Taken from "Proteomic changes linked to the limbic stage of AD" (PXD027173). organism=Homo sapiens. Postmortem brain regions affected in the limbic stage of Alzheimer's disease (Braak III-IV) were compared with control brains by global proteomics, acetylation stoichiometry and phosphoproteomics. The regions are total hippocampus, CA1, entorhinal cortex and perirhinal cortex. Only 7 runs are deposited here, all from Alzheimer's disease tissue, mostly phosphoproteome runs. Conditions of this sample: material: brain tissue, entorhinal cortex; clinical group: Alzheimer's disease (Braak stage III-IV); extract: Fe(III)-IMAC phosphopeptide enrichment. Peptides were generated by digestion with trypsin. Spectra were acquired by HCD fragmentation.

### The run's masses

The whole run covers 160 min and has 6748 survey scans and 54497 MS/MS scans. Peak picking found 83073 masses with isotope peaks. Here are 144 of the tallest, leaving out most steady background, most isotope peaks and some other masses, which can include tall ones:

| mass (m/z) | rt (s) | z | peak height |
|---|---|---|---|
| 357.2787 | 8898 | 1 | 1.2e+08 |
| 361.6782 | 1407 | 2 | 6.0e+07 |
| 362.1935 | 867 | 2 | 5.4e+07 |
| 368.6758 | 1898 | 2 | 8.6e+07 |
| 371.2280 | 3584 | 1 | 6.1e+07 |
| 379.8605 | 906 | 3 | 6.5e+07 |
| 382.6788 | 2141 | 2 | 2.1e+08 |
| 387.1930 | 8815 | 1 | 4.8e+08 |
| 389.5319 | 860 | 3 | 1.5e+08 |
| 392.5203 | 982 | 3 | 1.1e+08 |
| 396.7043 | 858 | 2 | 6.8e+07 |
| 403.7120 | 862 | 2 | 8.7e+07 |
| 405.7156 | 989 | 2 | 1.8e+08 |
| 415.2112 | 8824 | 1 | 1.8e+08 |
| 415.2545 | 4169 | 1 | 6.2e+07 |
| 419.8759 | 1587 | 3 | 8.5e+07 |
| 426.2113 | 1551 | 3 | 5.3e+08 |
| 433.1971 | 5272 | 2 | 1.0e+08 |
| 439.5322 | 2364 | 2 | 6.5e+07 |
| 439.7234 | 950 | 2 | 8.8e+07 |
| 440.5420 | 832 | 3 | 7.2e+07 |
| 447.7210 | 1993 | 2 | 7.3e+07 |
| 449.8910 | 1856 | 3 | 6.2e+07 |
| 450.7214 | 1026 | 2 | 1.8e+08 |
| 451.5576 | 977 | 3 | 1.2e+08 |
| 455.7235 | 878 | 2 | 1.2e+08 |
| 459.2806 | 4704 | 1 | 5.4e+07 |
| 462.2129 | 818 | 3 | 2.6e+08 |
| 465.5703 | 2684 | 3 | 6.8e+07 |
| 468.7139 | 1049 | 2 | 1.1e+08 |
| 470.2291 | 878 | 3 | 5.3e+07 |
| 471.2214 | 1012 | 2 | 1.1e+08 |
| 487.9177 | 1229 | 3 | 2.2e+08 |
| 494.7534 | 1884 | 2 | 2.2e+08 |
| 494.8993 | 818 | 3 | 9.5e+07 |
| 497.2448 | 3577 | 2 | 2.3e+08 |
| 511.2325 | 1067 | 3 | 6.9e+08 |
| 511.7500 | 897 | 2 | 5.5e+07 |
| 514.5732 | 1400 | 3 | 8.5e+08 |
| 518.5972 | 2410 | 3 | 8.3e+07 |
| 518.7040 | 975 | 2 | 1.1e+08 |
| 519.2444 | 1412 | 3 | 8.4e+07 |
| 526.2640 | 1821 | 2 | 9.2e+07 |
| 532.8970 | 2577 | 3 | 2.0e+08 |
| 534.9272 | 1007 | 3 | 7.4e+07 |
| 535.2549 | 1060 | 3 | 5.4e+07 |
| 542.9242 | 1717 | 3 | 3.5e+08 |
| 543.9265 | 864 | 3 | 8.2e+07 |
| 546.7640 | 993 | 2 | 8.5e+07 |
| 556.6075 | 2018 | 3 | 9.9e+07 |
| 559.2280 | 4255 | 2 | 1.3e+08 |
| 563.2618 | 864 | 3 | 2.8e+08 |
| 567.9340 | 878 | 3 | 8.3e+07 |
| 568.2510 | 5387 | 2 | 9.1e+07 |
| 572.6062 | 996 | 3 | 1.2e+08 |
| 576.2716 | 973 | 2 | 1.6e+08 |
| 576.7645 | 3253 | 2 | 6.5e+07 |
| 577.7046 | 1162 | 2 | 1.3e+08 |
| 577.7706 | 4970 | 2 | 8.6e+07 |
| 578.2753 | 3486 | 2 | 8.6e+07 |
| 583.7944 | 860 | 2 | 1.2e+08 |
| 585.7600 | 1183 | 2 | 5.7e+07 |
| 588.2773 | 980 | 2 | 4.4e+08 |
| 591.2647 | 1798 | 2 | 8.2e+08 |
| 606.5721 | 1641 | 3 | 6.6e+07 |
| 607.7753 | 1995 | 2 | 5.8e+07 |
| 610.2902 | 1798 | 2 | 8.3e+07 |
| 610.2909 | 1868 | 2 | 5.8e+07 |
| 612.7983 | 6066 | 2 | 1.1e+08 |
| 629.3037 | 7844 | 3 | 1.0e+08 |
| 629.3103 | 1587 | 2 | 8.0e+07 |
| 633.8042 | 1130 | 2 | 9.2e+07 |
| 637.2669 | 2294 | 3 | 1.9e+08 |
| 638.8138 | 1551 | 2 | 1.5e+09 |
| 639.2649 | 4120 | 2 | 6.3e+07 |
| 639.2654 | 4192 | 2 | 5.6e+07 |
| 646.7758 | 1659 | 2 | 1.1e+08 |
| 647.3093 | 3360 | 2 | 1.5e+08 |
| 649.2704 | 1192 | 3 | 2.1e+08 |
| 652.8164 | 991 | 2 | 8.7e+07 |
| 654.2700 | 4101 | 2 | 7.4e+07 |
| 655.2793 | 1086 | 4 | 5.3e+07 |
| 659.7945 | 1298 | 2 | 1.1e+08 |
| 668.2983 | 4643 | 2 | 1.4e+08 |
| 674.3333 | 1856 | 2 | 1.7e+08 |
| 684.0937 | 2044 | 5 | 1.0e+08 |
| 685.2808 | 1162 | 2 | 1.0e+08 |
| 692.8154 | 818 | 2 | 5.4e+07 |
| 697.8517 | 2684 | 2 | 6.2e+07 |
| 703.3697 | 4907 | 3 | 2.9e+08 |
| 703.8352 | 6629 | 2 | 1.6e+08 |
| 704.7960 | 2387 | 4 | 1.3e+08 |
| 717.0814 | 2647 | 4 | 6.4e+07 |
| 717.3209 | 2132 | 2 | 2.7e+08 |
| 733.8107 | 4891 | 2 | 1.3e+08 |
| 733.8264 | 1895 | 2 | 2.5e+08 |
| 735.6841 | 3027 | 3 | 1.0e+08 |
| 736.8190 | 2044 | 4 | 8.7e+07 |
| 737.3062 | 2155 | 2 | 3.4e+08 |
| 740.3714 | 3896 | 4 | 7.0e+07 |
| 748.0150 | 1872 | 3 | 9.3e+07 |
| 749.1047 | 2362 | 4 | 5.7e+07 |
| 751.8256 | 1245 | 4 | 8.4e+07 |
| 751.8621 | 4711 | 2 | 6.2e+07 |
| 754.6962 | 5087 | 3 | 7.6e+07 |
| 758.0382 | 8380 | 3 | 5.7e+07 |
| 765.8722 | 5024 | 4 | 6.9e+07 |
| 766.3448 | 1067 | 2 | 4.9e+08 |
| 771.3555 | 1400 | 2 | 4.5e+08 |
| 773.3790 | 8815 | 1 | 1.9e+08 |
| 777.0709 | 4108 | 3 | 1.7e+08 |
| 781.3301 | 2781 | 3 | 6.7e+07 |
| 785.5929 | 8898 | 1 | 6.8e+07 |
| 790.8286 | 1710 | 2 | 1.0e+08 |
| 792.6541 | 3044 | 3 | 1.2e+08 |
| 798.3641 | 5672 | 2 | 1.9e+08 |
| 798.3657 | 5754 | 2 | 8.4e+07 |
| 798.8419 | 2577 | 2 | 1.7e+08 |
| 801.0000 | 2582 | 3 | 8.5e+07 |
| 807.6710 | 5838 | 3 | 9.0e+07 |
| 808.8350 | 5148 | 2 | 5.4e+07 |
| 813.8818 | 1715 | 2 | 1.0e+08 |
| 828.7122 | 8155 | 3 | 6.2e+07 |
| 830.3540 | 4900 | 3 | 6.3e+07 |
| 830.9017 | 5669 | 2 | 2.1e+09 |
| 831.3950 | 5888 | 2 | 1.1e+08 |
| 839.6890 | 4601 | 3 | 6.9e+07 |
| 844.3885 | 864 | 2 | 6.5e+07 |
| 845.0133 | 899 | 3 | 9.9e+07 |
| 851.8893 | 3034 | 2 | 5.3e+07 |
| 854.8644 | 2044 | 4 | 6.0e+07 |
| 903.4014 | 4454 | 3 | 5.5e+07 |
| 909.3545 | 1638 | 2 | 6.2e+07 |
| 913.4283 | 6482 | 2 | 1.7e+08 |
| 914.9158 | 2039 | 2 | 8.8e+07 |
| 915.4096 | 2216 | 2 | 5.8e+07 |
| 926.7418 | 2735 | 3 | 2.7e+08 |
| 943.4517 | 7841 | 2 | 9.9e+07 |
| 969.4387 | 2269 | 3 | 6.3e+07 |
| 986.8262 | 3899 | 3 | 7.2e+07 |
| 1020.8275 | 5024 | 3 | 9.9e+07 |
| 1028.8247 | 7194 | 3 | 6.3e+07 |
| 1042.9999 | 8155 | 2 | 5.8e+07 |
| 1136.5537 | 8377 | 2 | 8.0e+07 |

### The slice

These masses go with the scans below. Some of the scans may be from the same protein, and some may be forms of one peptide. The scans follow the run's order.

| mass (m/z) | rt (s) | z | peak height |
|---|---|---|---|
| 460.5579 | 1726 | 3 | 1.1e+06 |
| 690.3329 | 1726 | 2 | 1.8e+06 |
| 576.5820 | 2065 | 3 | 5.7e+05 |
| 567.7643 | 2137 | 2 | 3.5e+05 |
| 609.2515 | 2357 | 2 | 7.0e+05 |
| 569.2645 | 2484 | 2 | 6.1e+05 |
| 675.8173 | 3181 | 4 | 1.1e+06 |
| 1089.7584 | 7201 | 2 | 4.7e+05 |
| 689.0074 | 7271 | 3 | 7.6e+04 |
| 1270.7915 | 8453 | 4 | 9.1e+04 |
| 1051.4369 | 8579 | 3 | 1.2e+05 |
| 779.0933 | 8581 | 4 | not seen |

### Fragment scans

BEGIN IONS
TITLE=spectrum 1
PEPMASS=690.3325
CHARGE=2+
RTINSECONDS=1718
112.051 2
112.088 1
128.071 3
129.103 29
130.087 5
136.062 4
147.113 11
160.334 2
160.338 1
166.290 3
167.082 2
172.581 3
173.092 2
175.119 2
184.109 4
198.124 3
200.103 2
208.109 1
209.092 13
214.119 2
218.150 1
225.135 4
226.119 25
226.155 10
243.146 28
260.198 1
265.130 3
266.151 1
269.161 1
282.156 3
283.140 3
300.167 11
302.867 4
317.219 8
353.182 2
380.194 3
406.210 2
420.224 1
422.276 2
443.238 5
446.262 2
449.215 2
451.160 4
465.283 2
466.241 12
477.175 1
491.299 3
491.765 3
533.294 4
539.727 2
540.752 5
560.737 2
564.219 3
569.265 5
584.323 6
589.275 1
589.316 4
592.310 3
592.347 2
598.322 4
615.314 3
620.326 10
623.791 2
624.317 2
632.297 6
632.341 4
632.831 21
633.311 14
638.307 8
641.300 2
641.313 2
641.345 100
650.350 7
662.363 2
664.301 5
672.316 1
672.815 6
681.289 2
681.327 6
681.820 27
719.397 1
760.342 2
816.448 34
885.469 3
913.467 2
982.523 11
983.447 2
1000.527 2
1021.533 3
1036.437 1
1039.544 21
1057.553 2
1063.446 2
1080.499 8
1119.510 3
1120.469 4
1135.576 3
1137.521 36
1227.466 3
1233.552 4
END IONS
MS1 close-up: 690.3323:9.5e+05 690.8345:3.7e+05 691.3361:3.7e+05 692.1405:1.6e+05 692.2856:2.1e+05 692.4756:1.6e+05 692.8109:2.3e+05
Interpreted peaks:
y1 +K	147.113
y2 +I	260.198
y3 +G	317.219
y4 +E	446.262
y5 +S	533.294
y6 +S	620.326
y7 +V	719.397
y8 +P	816.448
y9 +S(ph)	983.447
y10 +P	1080.499
y10²⁺	540.752
y11 +G	1137.521
y11²⁺	569.265
y12²⁺ +K	633.311
b2 +NK	243.146
b3 +G	300.167
b5 +PS(ph)	564.219
b7 +PV	760.342
b10 +SSE	1063.446
b11 +G	1120.469
b11²⁺	560.737
b12 +I	1233.552
y1-H2O	129.103
y1-NH3	130.087
y9-H3PO4	885.469
y9-H3PO4²⁺	443.238
y10-H3PO4	982.523
y10-H3PO4²⁺	491.765
y11-H3PO4	1039.544
y11-H2O	1119.510
y12-H3PO4²⁺	584.323
b2-H2O	225.135
b2-NH3	226.119
b3-H2O	282.156
b3-NH3	283.140
b4-NH3	380.194
b5-H3PO4	466.241
b7-H3PO4	662.363
b12-H3PO4	1135.576
p-H3PO4²⁺	641.345
p-H2O²⁺	681.327
p-NH3²⁺	681.820
int. S(ph)PVS	451.160
Match: NKGPS(ph)PVSSEGIK
Estimated probability: 0.99

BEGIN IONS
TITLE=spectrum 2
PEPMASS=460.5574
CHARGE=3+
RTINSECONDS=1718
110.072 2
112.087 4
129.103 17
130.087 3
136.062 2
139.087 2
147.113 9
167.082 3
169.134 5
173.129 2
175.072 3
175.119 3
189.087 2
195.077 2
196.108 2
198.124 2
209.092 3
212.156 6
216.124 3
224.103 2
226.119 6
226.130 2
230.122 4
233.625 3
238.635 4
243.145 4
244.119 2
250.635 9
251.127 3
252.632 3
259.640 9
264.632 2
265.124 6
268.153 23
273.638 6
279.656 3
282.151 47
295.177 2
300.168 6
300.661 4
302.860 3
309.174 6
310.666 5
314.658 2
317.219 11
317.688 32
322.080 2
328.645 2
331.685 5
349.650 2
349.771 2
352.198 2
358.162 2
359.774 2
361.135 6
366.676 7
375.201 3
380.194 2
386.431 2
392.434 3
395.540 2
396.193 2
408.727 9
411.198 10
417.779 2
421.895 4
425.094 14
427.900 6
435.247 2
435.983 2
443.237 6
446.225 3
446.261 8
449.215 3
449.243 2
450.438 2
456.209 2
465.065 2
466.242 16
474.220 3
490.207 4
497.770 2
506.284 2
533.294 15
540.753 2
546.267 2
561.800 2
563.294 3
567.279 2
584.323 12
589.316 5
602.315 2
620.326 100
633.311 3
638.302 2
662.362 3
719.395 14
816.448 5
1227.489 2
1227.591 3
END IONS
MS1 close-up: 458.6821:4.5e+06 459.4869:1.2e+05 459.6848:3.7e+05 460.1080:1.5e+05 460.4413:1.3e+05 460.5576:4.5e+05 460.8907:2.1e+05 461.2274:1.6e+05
The same neutral mass as scan 1, in a different charge state and at about the same time. Recurring here: scan 1's y3, y4, y5, y6, y7, y8, y10²⁺ and y12²⁺.
Interpreted peaks:
y1 +K	147.113
y3 +GI	317.219
y4 +E	446.261
y5 +S	533.294
y6 +S	620.326
y6²⁺	310.666
y7 +V	719.395
y8 +P	816.448
y8²⁺	408.727
y10²⁺ +PS(ph)	540.753
y12²⁺ +KG	633.311
b2 +NK	243.145
b3 +G	300.168
y1-H2O	129.103
y1-NH3	130.087
y6-H2O	602.315
y9-H3PO4²⁺	443.237
y12-H3PO4²⁺	584.323
b2-NH3	226.119
b4-NH3	380.194
b5-H3PO4	466.242
b5-H3PO4²⁺	233.625
b6-H3PO4	563.294
b7-H3PO4	662.362
b7-H3PO4²⁺	331.685
b8-H3PO4²⁺	375.201
p-H3PO4³⁺	427.900
int. SS	175.072
int. GPS(ph)	322.080
int. SSEG	361.135
Match: NKGPS(ph)PVSSEGIK
Estimated probability: 0.99

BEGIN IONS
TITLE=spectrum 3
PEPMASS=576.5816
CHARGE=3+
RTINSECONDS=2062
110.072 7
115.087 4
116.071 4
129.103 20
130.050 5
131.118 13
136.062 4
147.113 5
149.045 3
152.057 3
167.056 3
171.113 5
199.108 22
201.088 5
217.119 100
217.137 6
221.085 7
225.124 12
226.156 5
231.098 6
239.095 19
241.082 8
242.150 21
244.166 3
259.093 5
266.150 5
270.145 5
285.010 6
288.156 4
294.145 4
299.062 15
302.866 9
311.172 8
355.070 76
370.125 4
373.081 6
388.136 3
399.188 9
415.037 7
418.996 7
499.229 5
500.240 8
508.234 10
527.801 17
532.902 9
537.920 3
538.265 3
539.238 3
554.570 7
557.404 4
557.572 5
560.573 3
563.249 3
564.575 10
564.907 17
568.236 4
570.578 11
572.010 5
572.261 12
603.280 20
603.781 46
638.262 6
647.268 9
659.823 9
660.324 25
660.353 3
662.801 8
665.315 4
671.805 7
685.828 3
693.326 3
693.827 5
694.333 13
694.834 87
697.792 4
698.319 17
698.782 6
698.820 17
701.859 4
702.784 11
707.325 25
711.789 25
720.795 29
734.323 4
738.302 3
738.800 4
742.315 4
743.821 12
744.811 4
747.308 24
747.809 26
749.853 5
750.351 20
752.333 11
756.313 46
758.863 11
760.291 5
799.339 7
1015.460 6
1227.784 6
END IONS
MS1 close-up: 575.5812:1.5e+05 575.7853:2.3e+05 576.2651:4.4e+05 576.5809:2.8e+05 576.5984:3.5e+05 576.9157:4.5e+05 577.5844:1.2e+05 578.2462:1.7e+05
Interpreted peaks: no ion series assigned
Match: unknown

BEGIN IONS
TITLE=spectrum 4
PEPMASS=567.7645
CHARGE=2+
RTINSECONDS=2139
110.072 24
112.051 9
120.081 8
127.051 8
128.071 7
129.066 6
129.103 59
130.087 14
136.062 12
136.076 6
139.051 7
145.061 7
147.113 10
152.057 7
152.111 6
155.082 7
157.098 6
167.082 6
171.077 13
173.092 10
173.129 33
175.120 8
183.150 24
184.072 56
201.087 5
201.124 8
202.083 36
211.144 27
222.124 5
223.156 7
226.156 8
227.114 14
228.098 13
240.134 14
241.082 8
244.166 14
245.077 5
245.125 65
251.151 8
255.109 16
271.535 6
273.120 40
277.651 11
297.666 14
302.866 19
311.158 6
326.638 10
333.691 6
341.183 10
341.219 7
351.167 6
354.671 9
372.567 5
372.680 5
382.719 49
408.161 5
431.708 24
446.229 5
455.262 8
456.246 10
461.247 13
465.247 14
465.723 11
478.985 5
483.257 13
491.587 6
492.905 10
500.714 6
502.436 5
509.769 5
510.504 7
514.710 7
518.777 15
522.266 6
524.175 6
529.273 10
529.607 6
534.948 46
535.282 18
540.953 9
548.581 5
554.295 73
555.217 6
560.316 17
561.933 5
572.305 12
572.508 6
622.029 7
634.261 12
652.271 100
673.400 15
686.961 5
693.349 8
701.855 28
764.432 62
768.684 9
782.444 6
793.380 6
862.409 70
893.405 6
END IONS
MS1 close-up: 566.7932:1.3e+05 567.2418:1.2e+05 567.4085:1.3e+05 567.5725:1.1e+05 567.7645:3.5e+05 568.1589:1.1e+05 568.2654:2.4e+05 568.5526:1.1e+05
Interpreted peaks:
y1 +K	147.113
y5	555.217
y6 +P	652.271
y6²⁺	326.638
y8 +PL	862.409
y8²⁺	431.708
b2 +GS	145.061
b3 +G	202.083
b4 +A	273.120
b6 +PL	483.257
y1-H2O	129.103
y1-NH3	130.087
y6-H3PO4	554.295
y6-H2O	634.261
y6-H3PO4²⁺	277.651
y8-H3PO4	764.432
y8-H3PO4²⁺	382.719
b2-H2O	127.051
b3-H2O	184.072
b4-H2O	255.109
b6-H2O	465.247
a4	245.125
a6	455.262
p-H3PO4²⁺	518.777
int. GA	129.066
int. PL-CO	183.150
int. PL	211.144
Match: GSGAPLPPSGS(ph)K
Estimated probability: 0.55
Could also be: GSGAPLPPS(ph)GSK [0.40]
Positional isomers that this scan does not fully resolve.

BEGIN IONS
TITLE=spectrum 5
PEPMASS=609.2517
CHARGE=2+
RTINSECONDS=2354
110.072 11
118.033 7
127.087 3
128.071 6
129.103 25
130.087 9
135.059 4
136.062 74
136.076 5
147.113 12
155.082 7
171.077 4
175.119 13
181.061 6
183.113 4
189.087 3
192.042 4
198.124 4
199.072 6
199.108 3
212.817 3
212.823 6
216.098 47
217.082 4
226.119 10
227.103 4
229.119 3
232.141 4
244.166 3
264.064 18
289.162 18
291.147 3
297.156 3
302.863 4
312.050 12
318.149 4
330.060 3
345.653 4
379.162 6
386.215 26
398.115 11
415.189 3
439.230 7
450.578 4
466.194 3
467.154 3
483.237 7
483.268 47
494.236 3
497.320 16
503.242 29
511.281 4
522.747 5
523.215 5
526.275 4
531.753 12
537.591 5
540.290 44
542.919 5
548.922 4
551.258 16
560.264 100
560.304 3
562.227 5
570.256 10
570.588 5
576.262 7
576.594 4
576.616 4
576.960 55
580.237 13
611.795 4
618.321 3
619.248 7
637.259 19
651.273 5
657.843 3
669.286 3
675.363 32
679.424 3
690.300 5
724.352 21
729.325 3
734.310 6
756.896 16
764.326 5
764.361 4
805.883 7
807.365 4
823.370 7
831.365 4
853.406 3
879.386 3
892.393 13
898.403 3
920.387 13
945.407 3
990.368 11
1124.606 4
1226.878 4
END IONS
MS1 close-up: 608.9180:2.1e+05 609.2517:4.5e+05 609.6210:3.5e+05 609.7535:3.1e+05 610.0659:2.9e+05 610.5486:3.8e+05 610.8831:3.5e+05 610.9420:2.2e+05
Interpreted peaks:
y1 +R	175.119
y2 +G	232.141
y3 +G	289.162
y4 +P	386.215
b5	580.237
b6 +A	651.273
y6-H3PO4	540.290
b2-H3PO4	171.077
b5-H2O	562.227
b7-H3PO4	734.310
b8-H3PO4	831.365
b10-H3PO4	945.407
p-H3PO4²⁺	560.264
Match: ST(ph)PLTAT(ph)PGGR
Estimated probability: 0.50
Could also be: S(ph)TPLTAT(ph)PGGR [0.45]
Positional isomers that this scan does not fully resolve.

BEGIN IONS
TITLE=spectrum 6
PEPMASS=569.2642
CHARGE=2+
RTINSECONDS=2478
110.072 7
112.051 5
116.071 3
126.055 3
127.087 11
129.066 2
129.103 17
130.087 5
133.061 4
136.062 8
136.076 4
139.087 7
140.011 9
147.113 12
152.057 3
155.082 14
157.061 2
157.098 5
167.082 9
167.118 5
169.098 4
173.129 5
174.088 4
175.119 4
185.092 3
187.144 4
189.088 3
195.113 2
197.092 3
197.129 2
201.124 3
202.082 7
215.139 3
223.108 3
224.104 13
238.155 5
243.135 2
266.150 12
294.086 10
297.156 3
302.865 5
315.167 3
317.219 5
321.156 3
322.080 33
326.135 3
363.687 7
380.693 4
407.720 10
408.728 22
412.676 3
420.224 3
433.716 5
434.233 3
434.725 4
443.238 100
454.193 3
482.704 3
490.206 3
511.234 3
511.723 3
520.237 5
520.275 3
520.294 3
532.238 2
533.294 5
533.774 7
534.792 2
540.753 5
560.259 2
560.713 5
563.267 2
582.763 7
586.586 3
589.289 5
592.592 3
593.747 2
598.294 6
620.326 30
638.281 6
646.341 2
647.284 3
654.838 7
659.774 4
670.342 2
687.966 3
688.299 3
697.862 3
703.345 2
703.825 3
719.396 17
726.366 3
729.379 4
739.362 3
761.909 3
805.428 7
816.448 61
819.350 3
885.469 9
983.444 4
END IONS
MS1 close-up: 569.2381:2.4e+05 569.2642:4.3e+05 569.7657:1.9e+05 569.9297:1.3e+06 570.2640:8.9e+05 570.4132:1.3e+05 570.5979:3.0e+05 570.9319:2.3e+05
Against scan 2, this peptide measures about 242.14 Da lighter. Shared peaks include that scan's y1, y3, y5, y6, y7, y8, y8²⁺ and y10²⁺.
Interpreted peaks:
y1 +K	147.113
y3 +GI	317.219
y5 +SE	533.294
y6 +S	620.326
y7 +V	719.396
y8 +P	816.448
y8²⁺	408.728
y9 +S(ph)	983.444
y10²⁺ +P	540.753
b2 +GP	155.082
b3 +S(ph)	322.080
y1-H2O	129.103
y1-NH3	130.087
y9-H3PO4	885.469
y9-H3PO4²⁺	443.238
y10-NH3²⁺	532.238
b3-H3PO4	224.104
b4-H3PO4	321.156
b5-H3PO4	420.224
a2	127.087
a3	294.086
p-H3PO4²⁺	520.275
p-H2O²⁺	560.259
int. PV	197.129
Match: GPS(ph)PVSSEGIK
Estimated probability: 0.99

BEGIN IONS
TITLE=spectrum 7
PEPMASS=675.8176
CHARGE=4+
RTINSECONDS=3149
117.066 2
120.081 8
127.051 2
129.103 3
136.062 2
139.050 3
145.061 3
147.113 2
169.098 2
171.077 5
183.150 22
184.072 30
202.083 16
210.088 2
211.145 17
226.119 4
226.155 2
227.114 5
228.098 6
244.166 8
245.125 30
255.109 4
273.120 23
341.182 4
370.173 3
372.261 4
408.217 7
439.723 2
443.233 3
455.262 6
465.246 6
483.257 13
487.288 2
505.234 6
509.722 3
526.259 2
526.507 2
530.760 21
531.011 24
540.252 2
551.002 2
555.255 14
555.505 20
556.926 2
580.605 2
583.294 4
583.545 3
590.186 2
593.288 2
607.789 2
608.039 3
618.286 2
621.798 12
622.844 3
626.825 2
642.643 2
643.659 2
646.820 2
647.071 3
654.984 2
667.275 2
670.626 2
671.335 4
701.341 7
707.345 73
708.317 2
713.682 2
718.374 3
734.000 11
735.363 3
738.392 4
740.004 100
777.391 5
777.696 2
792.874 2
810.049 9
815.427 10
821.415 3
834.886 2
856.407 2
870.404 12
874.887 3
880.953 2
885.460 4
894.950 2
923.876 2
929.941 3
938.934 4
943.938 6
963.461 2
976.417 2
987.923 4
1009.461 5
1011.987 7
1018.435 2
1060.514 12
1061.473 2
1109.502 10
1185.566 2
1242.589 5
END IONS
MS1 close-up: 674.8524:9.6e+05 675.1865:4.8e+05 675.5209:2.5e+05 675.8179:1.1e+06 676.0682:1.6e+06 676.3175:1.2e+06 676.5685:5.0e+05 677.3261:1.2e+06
Interpreted peaks:
y1 +K	147.113
y2 +P	244.166
y3 +K	372.261
y4 +D	487.288
y7 +GGH	738.392
y8 +F	885.460
y8²⁺	443.233
y12	1185.566
y12²⁺	593.288
y13 +G	1242.589
y13²⁺	621.798
y14²⁺ +V	671.335
y15²⁺ +Q	735.363
y16²⁺ +D	792.874
y22²⁺	1109.502
y22³⁺	740.004
y23³⁺ +L	777.696
y24³⁺ +P	810.049
b2 +GS	145.061
b3 +G	202.083
b4 +A	273.120
b5 +P	370.173
b6 +L	483.257
b10	821.415
y1-H2O	129.103
y2-H2O	226.155
y20-H3PO4²⁺	963.461
y21-H3PO4²⁺	1011.987
y22-H3PO4²⁺	1060.514
b2-H2O	127.051
b3-H2O	184.072
b4-H2O	255.109
b6-H2O	465.246
a2	117.066
a4	245.125
a6	455.262
int. AP	169.098
int. PL-CO	183.150
int. PL	211.145
int. GAP	226.119
int. DKP	341.182
imm(F)	120.081
Match: GSGAPLPPSGS(ph)KDQVGGGGEFGGHDKPK
Estimated probability: 0.75
Could also be: GSGAPLPPS(ph)GSKDQVGGGGEFGGHDKPK [0.25]
Positional isomers that this scan does not fully resolve.

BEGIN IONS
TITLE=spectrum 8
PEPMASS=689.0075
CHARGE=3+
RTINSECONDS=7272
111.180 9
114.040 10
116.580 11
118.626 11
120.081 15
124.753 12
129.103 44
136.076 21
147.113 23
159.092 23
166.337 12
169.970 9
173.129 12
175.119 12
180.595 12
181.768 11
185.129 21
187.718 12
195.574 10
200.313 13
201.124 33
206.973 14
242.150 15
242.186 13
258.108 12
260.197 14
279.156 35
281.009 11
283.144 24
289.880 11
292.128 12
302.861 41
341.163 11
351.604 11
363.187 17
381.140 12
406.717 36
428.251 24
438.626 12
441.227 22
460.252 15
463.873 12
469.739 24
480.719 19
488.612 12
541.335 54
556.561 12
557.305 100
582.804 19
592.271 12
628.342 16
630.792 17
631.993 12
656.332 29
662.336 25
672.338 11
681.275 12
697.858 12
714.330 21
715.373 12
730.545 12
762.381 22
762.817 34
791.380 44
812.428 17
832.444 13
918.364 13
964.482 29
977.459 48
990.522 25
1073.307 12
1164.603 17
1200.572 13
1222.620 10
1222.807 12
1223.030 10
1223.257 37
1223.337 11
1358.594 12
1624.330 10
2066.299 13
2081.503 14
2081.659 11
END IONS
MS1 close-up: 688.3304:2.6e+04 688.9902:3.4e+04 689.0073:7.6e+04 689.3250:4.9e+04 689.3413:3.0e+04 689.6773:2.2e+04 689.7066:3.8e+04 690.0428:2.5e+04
Interpreted peaks:
y1 +R	175.119
y4 +PTS	460.252
y5 +P	557.305
y5²⁺	279.156
y6 +A	628.342
y7 +S	715.373
y8 +P	812.428
y8²⁺	406.717
b2 +LA	185.129
y9-H3PO4²⁺	441.227
Match: LAIQEMVSLTS(ph)PSAPPTSR
Estimated probability: 0.80
Could also be: LAIQEMVS(ph)LTSPSAPPTSR [0.05]
Positional isomers that this scan does not fully resolve.

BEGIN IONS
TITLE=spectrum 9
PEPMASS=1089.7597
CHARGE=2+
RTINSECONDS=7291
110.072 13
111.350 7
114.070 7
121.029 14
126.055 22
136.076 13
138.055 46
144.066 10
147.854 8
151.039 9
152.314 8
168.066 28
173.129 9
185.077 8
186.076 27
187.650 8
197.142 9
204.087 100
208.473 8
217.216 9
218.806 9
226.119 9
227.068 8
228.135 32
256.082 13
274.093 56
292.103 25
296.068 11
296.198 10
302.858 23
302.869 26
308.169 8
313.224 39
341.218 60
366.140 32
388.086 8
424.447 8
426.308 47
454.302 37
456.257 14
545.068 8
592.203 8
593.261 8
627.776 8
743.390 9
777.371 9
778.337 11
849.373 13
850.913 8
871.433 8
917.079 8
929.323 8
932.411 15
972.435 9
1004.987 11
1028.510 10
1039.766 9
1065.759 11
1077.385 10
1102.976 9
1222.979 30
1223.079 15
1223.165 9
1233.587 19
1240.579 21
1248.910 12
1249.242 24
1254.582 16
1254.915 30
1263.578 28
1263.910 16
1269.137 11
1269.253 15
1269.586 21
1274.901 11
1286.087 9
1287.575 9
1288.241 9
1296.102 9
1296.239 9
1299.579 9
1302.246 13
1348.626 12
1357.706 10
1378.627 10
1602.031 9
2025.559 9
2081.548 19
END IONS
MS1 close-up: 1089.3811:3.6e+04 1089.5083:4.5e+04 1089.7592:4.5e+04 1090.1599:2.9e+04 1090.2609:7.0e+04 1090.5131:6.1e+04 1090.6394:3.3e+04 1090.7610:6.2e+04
Interpreted peaks: no ion series assigned
Match: no peptide assigned

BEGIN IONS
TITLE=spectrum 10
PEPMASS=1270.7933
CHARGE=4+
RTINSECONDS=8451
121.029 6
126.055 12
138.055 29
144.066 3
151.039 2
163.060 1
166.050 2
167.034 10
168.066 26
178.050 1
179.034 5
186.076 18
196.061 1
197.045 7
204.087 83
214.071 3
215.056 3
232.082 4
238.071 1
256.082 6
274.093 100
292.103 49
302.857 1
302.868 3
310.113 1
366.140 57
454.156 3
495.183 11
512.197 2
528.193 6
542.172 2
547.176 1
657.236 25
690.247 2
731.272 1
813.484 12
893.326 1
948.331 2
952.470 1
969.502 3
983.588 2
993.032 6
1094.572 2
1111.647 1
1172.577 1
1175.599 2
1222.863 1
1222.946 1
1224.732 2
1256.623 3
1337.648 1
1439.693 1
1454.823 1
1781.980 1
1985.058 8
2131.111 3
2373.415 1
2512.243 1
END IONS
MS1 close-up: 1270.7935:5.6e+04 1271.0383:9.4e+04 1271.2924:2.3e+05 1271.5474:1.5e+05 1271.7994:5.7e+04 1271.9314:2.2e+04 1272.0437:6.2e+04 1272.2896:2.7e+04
Interpreted peaks:
y9	813.484
y11 +GI	983.588
y12 +Q	1111.647
y13 +I	1224.732
y15 +TE	1454.823
b9	969.502
b9-NH3	952.470
oxonium HexNAc fragment	138.055
oxonium HexNAc fragment	144.066
oxonium HexNAc-2H2O	168.066
oxonium HexNAc-H2O	186.076
oxonium HexNAc	204.087
oxonium NeuAc-H2O	274.093
oxonium NeuAc	292.103
oxonium HexHexNAc	366.140
oxonium HexHexNAcFuc	512.197
oxonium Hex2HexNAc	528.193
oxonium HexHexNAcNeuAc	657.236
Y1²⁺	993.032
Y2²⁺	1094.572
Y3²⁺	1175.599
Y4²⁺	1256.623
Y5²⁺	1337.648
Y0	1781.980
Y1	1985.058
Y1+Fuc	2131.111
Y4	2512.243
Match: NN(HexNAc5Hex6Fuc1NeuAc4)VTEIQGIPGAASGLIK
Estimated probability: 0.90

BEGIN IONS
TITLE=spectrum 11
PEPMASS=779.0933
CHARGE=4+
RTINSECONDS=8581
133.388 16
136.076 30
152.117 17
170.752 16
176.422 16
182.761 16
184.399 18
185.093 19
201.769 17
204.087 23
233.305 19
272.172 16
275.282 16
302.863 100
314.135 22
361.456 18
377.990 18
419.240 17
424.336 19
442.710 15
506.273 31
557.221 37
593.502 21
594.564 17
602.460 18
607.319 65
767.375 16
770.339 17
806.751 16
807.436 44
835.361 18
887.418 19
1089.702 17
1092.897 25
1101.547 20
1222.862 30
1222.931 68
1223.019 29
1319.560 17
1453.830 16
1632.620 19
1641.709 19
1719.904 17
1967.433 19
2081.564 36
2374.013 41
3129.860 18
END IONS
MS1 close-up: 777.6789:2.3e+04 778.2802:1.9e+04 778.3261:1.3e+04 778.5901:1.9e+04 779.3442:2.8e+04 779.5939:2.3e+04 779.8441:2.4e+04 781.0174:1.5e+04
Interpreted peaks:
y2 +PR	272.172
y3 +F	419.240
y4 +S	506.273
y5 +T	607.319
y7 +SI	807.436
y9 +YM	1101.547
b2 +(ac)-AA	185.093
b3 +E	314.135
b5 +NE	557.221
imm(Y)	136.076
Match: (ac)-AAENEASQESALGAYS(ph)PVDYMSITSFPR
Estimated probability: 0.35
Could also be: (ac)-AAENEASQESALGAY(ph)SPVDYMSITSFPR [0.20]; (ac)-AAENEAS(ph)QESALGAYSPVDYMSITSFPR [0.15]; (ac)-AAENEASQES(ph)ALGAYSPVDYMSITSFPR [0.15]
Positional isomers that this scan does not fully resolve.

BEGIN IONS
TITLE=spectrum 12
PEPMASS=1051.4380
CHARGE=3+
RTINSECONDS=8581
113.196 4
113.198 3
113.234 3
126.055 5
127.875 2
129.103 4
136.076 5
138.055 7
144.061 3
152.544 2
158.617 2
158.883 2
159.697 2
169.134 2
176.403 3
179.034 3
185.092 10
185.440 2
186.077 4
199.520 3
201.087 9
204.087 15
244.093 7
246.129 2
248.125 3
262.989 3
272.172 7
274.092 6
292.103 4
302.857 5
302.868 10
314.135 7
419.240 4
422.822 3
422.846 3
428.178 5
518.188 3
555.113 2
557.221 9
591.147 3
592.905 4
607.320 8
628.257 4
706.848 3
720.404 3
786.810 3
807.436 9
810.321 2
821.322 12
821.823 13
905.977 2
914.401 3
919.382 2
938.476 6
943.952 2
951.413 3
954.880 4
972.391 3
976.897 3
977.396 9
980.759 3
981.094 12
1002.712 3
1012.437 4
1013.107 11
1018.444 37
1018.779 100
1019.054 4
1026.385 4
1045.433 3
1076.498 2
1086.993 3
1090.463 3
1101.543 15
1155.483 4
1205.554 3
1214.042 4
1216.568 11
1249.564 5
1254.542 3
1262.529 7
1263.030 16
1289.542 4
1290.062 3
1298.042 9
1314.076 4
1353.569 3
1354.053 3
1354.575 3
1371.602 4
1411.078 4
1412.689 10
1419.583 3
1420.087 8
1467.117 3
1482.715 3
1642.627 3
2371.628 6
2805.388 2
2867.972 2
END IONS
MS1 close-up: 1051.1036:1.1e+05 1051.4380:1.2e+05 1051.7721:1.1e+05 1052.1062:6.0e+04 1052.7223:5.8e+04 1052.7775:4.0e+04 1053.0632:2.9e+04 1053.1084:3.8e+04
Interpreted peaks:
y2 +PR	272.172
y3 +F	419.240
y5 +TS	607.320
y6 +I	720.404
y7 +S	807.436
y8 +M	938.476
y9 +Y	1101.543
y10 +D	1216.568
y12 +PV	1412.689
y12²⁺	706.848
b16-H3PO4	1642.627
p-H3PO4³⁺	1018.779
p-H2O³⁺	1045.433
imm(Y)	136.076
Match: AAEN(deam)EAS(ph)QESALGAYS(ph)PVDYMSITSFPR
Estimated probability: 0.35
Could also be: AAENEAS(ph)QESALGAYS(ph)PVDYMSITSFPR isolated at M+1 [0.30]; AAENEAS(ph)Q(deam)ESALGAYS(ph)PVDYMSITSFPR [0.10]; AAENEASQES(ph)ALGAYS(ph)PVDYMSITSFPR isolated at M+1 [0.10]

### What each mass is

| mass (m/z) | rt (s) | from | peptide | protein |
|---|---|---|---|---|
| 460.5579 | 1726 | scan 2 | NKGPS(ph)PVSSEGIK | SLC12A5 |
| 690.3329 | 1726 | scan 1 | NKGPS(ph)PVSSEGIK | SLC12A5 |
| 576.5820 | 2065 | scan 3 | unknown | - |
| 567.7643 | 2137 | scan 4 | GSGAPLPPSGS(ph)K (site uncertain) | SLC32A1 |
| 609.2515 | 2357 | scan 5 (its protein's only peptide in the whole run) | ST(ph)PLTAT(ph)PGGR (site uncertain) | VTI1B (rests on one peptide) |
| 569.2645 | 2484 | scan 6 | GPS(ph)PVSSEGIK | SLC12A5 |
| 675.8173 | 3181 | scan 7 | GSGAPLPPSGS(ph)KDQVGGGGEFGGHDKPK (site uncertain) | SLC32A1 |
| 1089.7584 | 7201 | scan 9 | unknown | - |
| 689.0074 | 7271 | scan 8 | LAIQEMVSLTS(ph)PSAPPTSR (site uncertain) | PPFIA4 (or a close relative) |
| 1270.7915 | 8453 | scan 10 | NN(HexNAc5Hex6Fuc1NeuAc4)VTEIQGIPGAASGLIK | SLC12A5 |
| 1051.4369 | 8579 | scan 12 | AAEN(deam)EAS(ph)QESALGAYS(ph)PVDYMSITSFPR (modification uncertain) | GGT7 |
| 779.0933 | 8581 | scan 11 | (ac)-AAENEASQESALGAYS(ph)PVDYMSITSFPR (site uncertain) | GGT7 |

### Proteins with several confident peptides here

- Scans 1, 2, 6 and 10: 3 peptides of Solute carrier family 12 member 5 (SLC12A5, Q9H2X9). These scans cover residues 361-378 and 1041-1053 of its 1139 residues.
- Scans 4 and 7: 2 peptides of Vesicular inhibitory amino acid transporter (SLC32A1, Q9H598). These scans cover residues 88-115 of its 525 residues.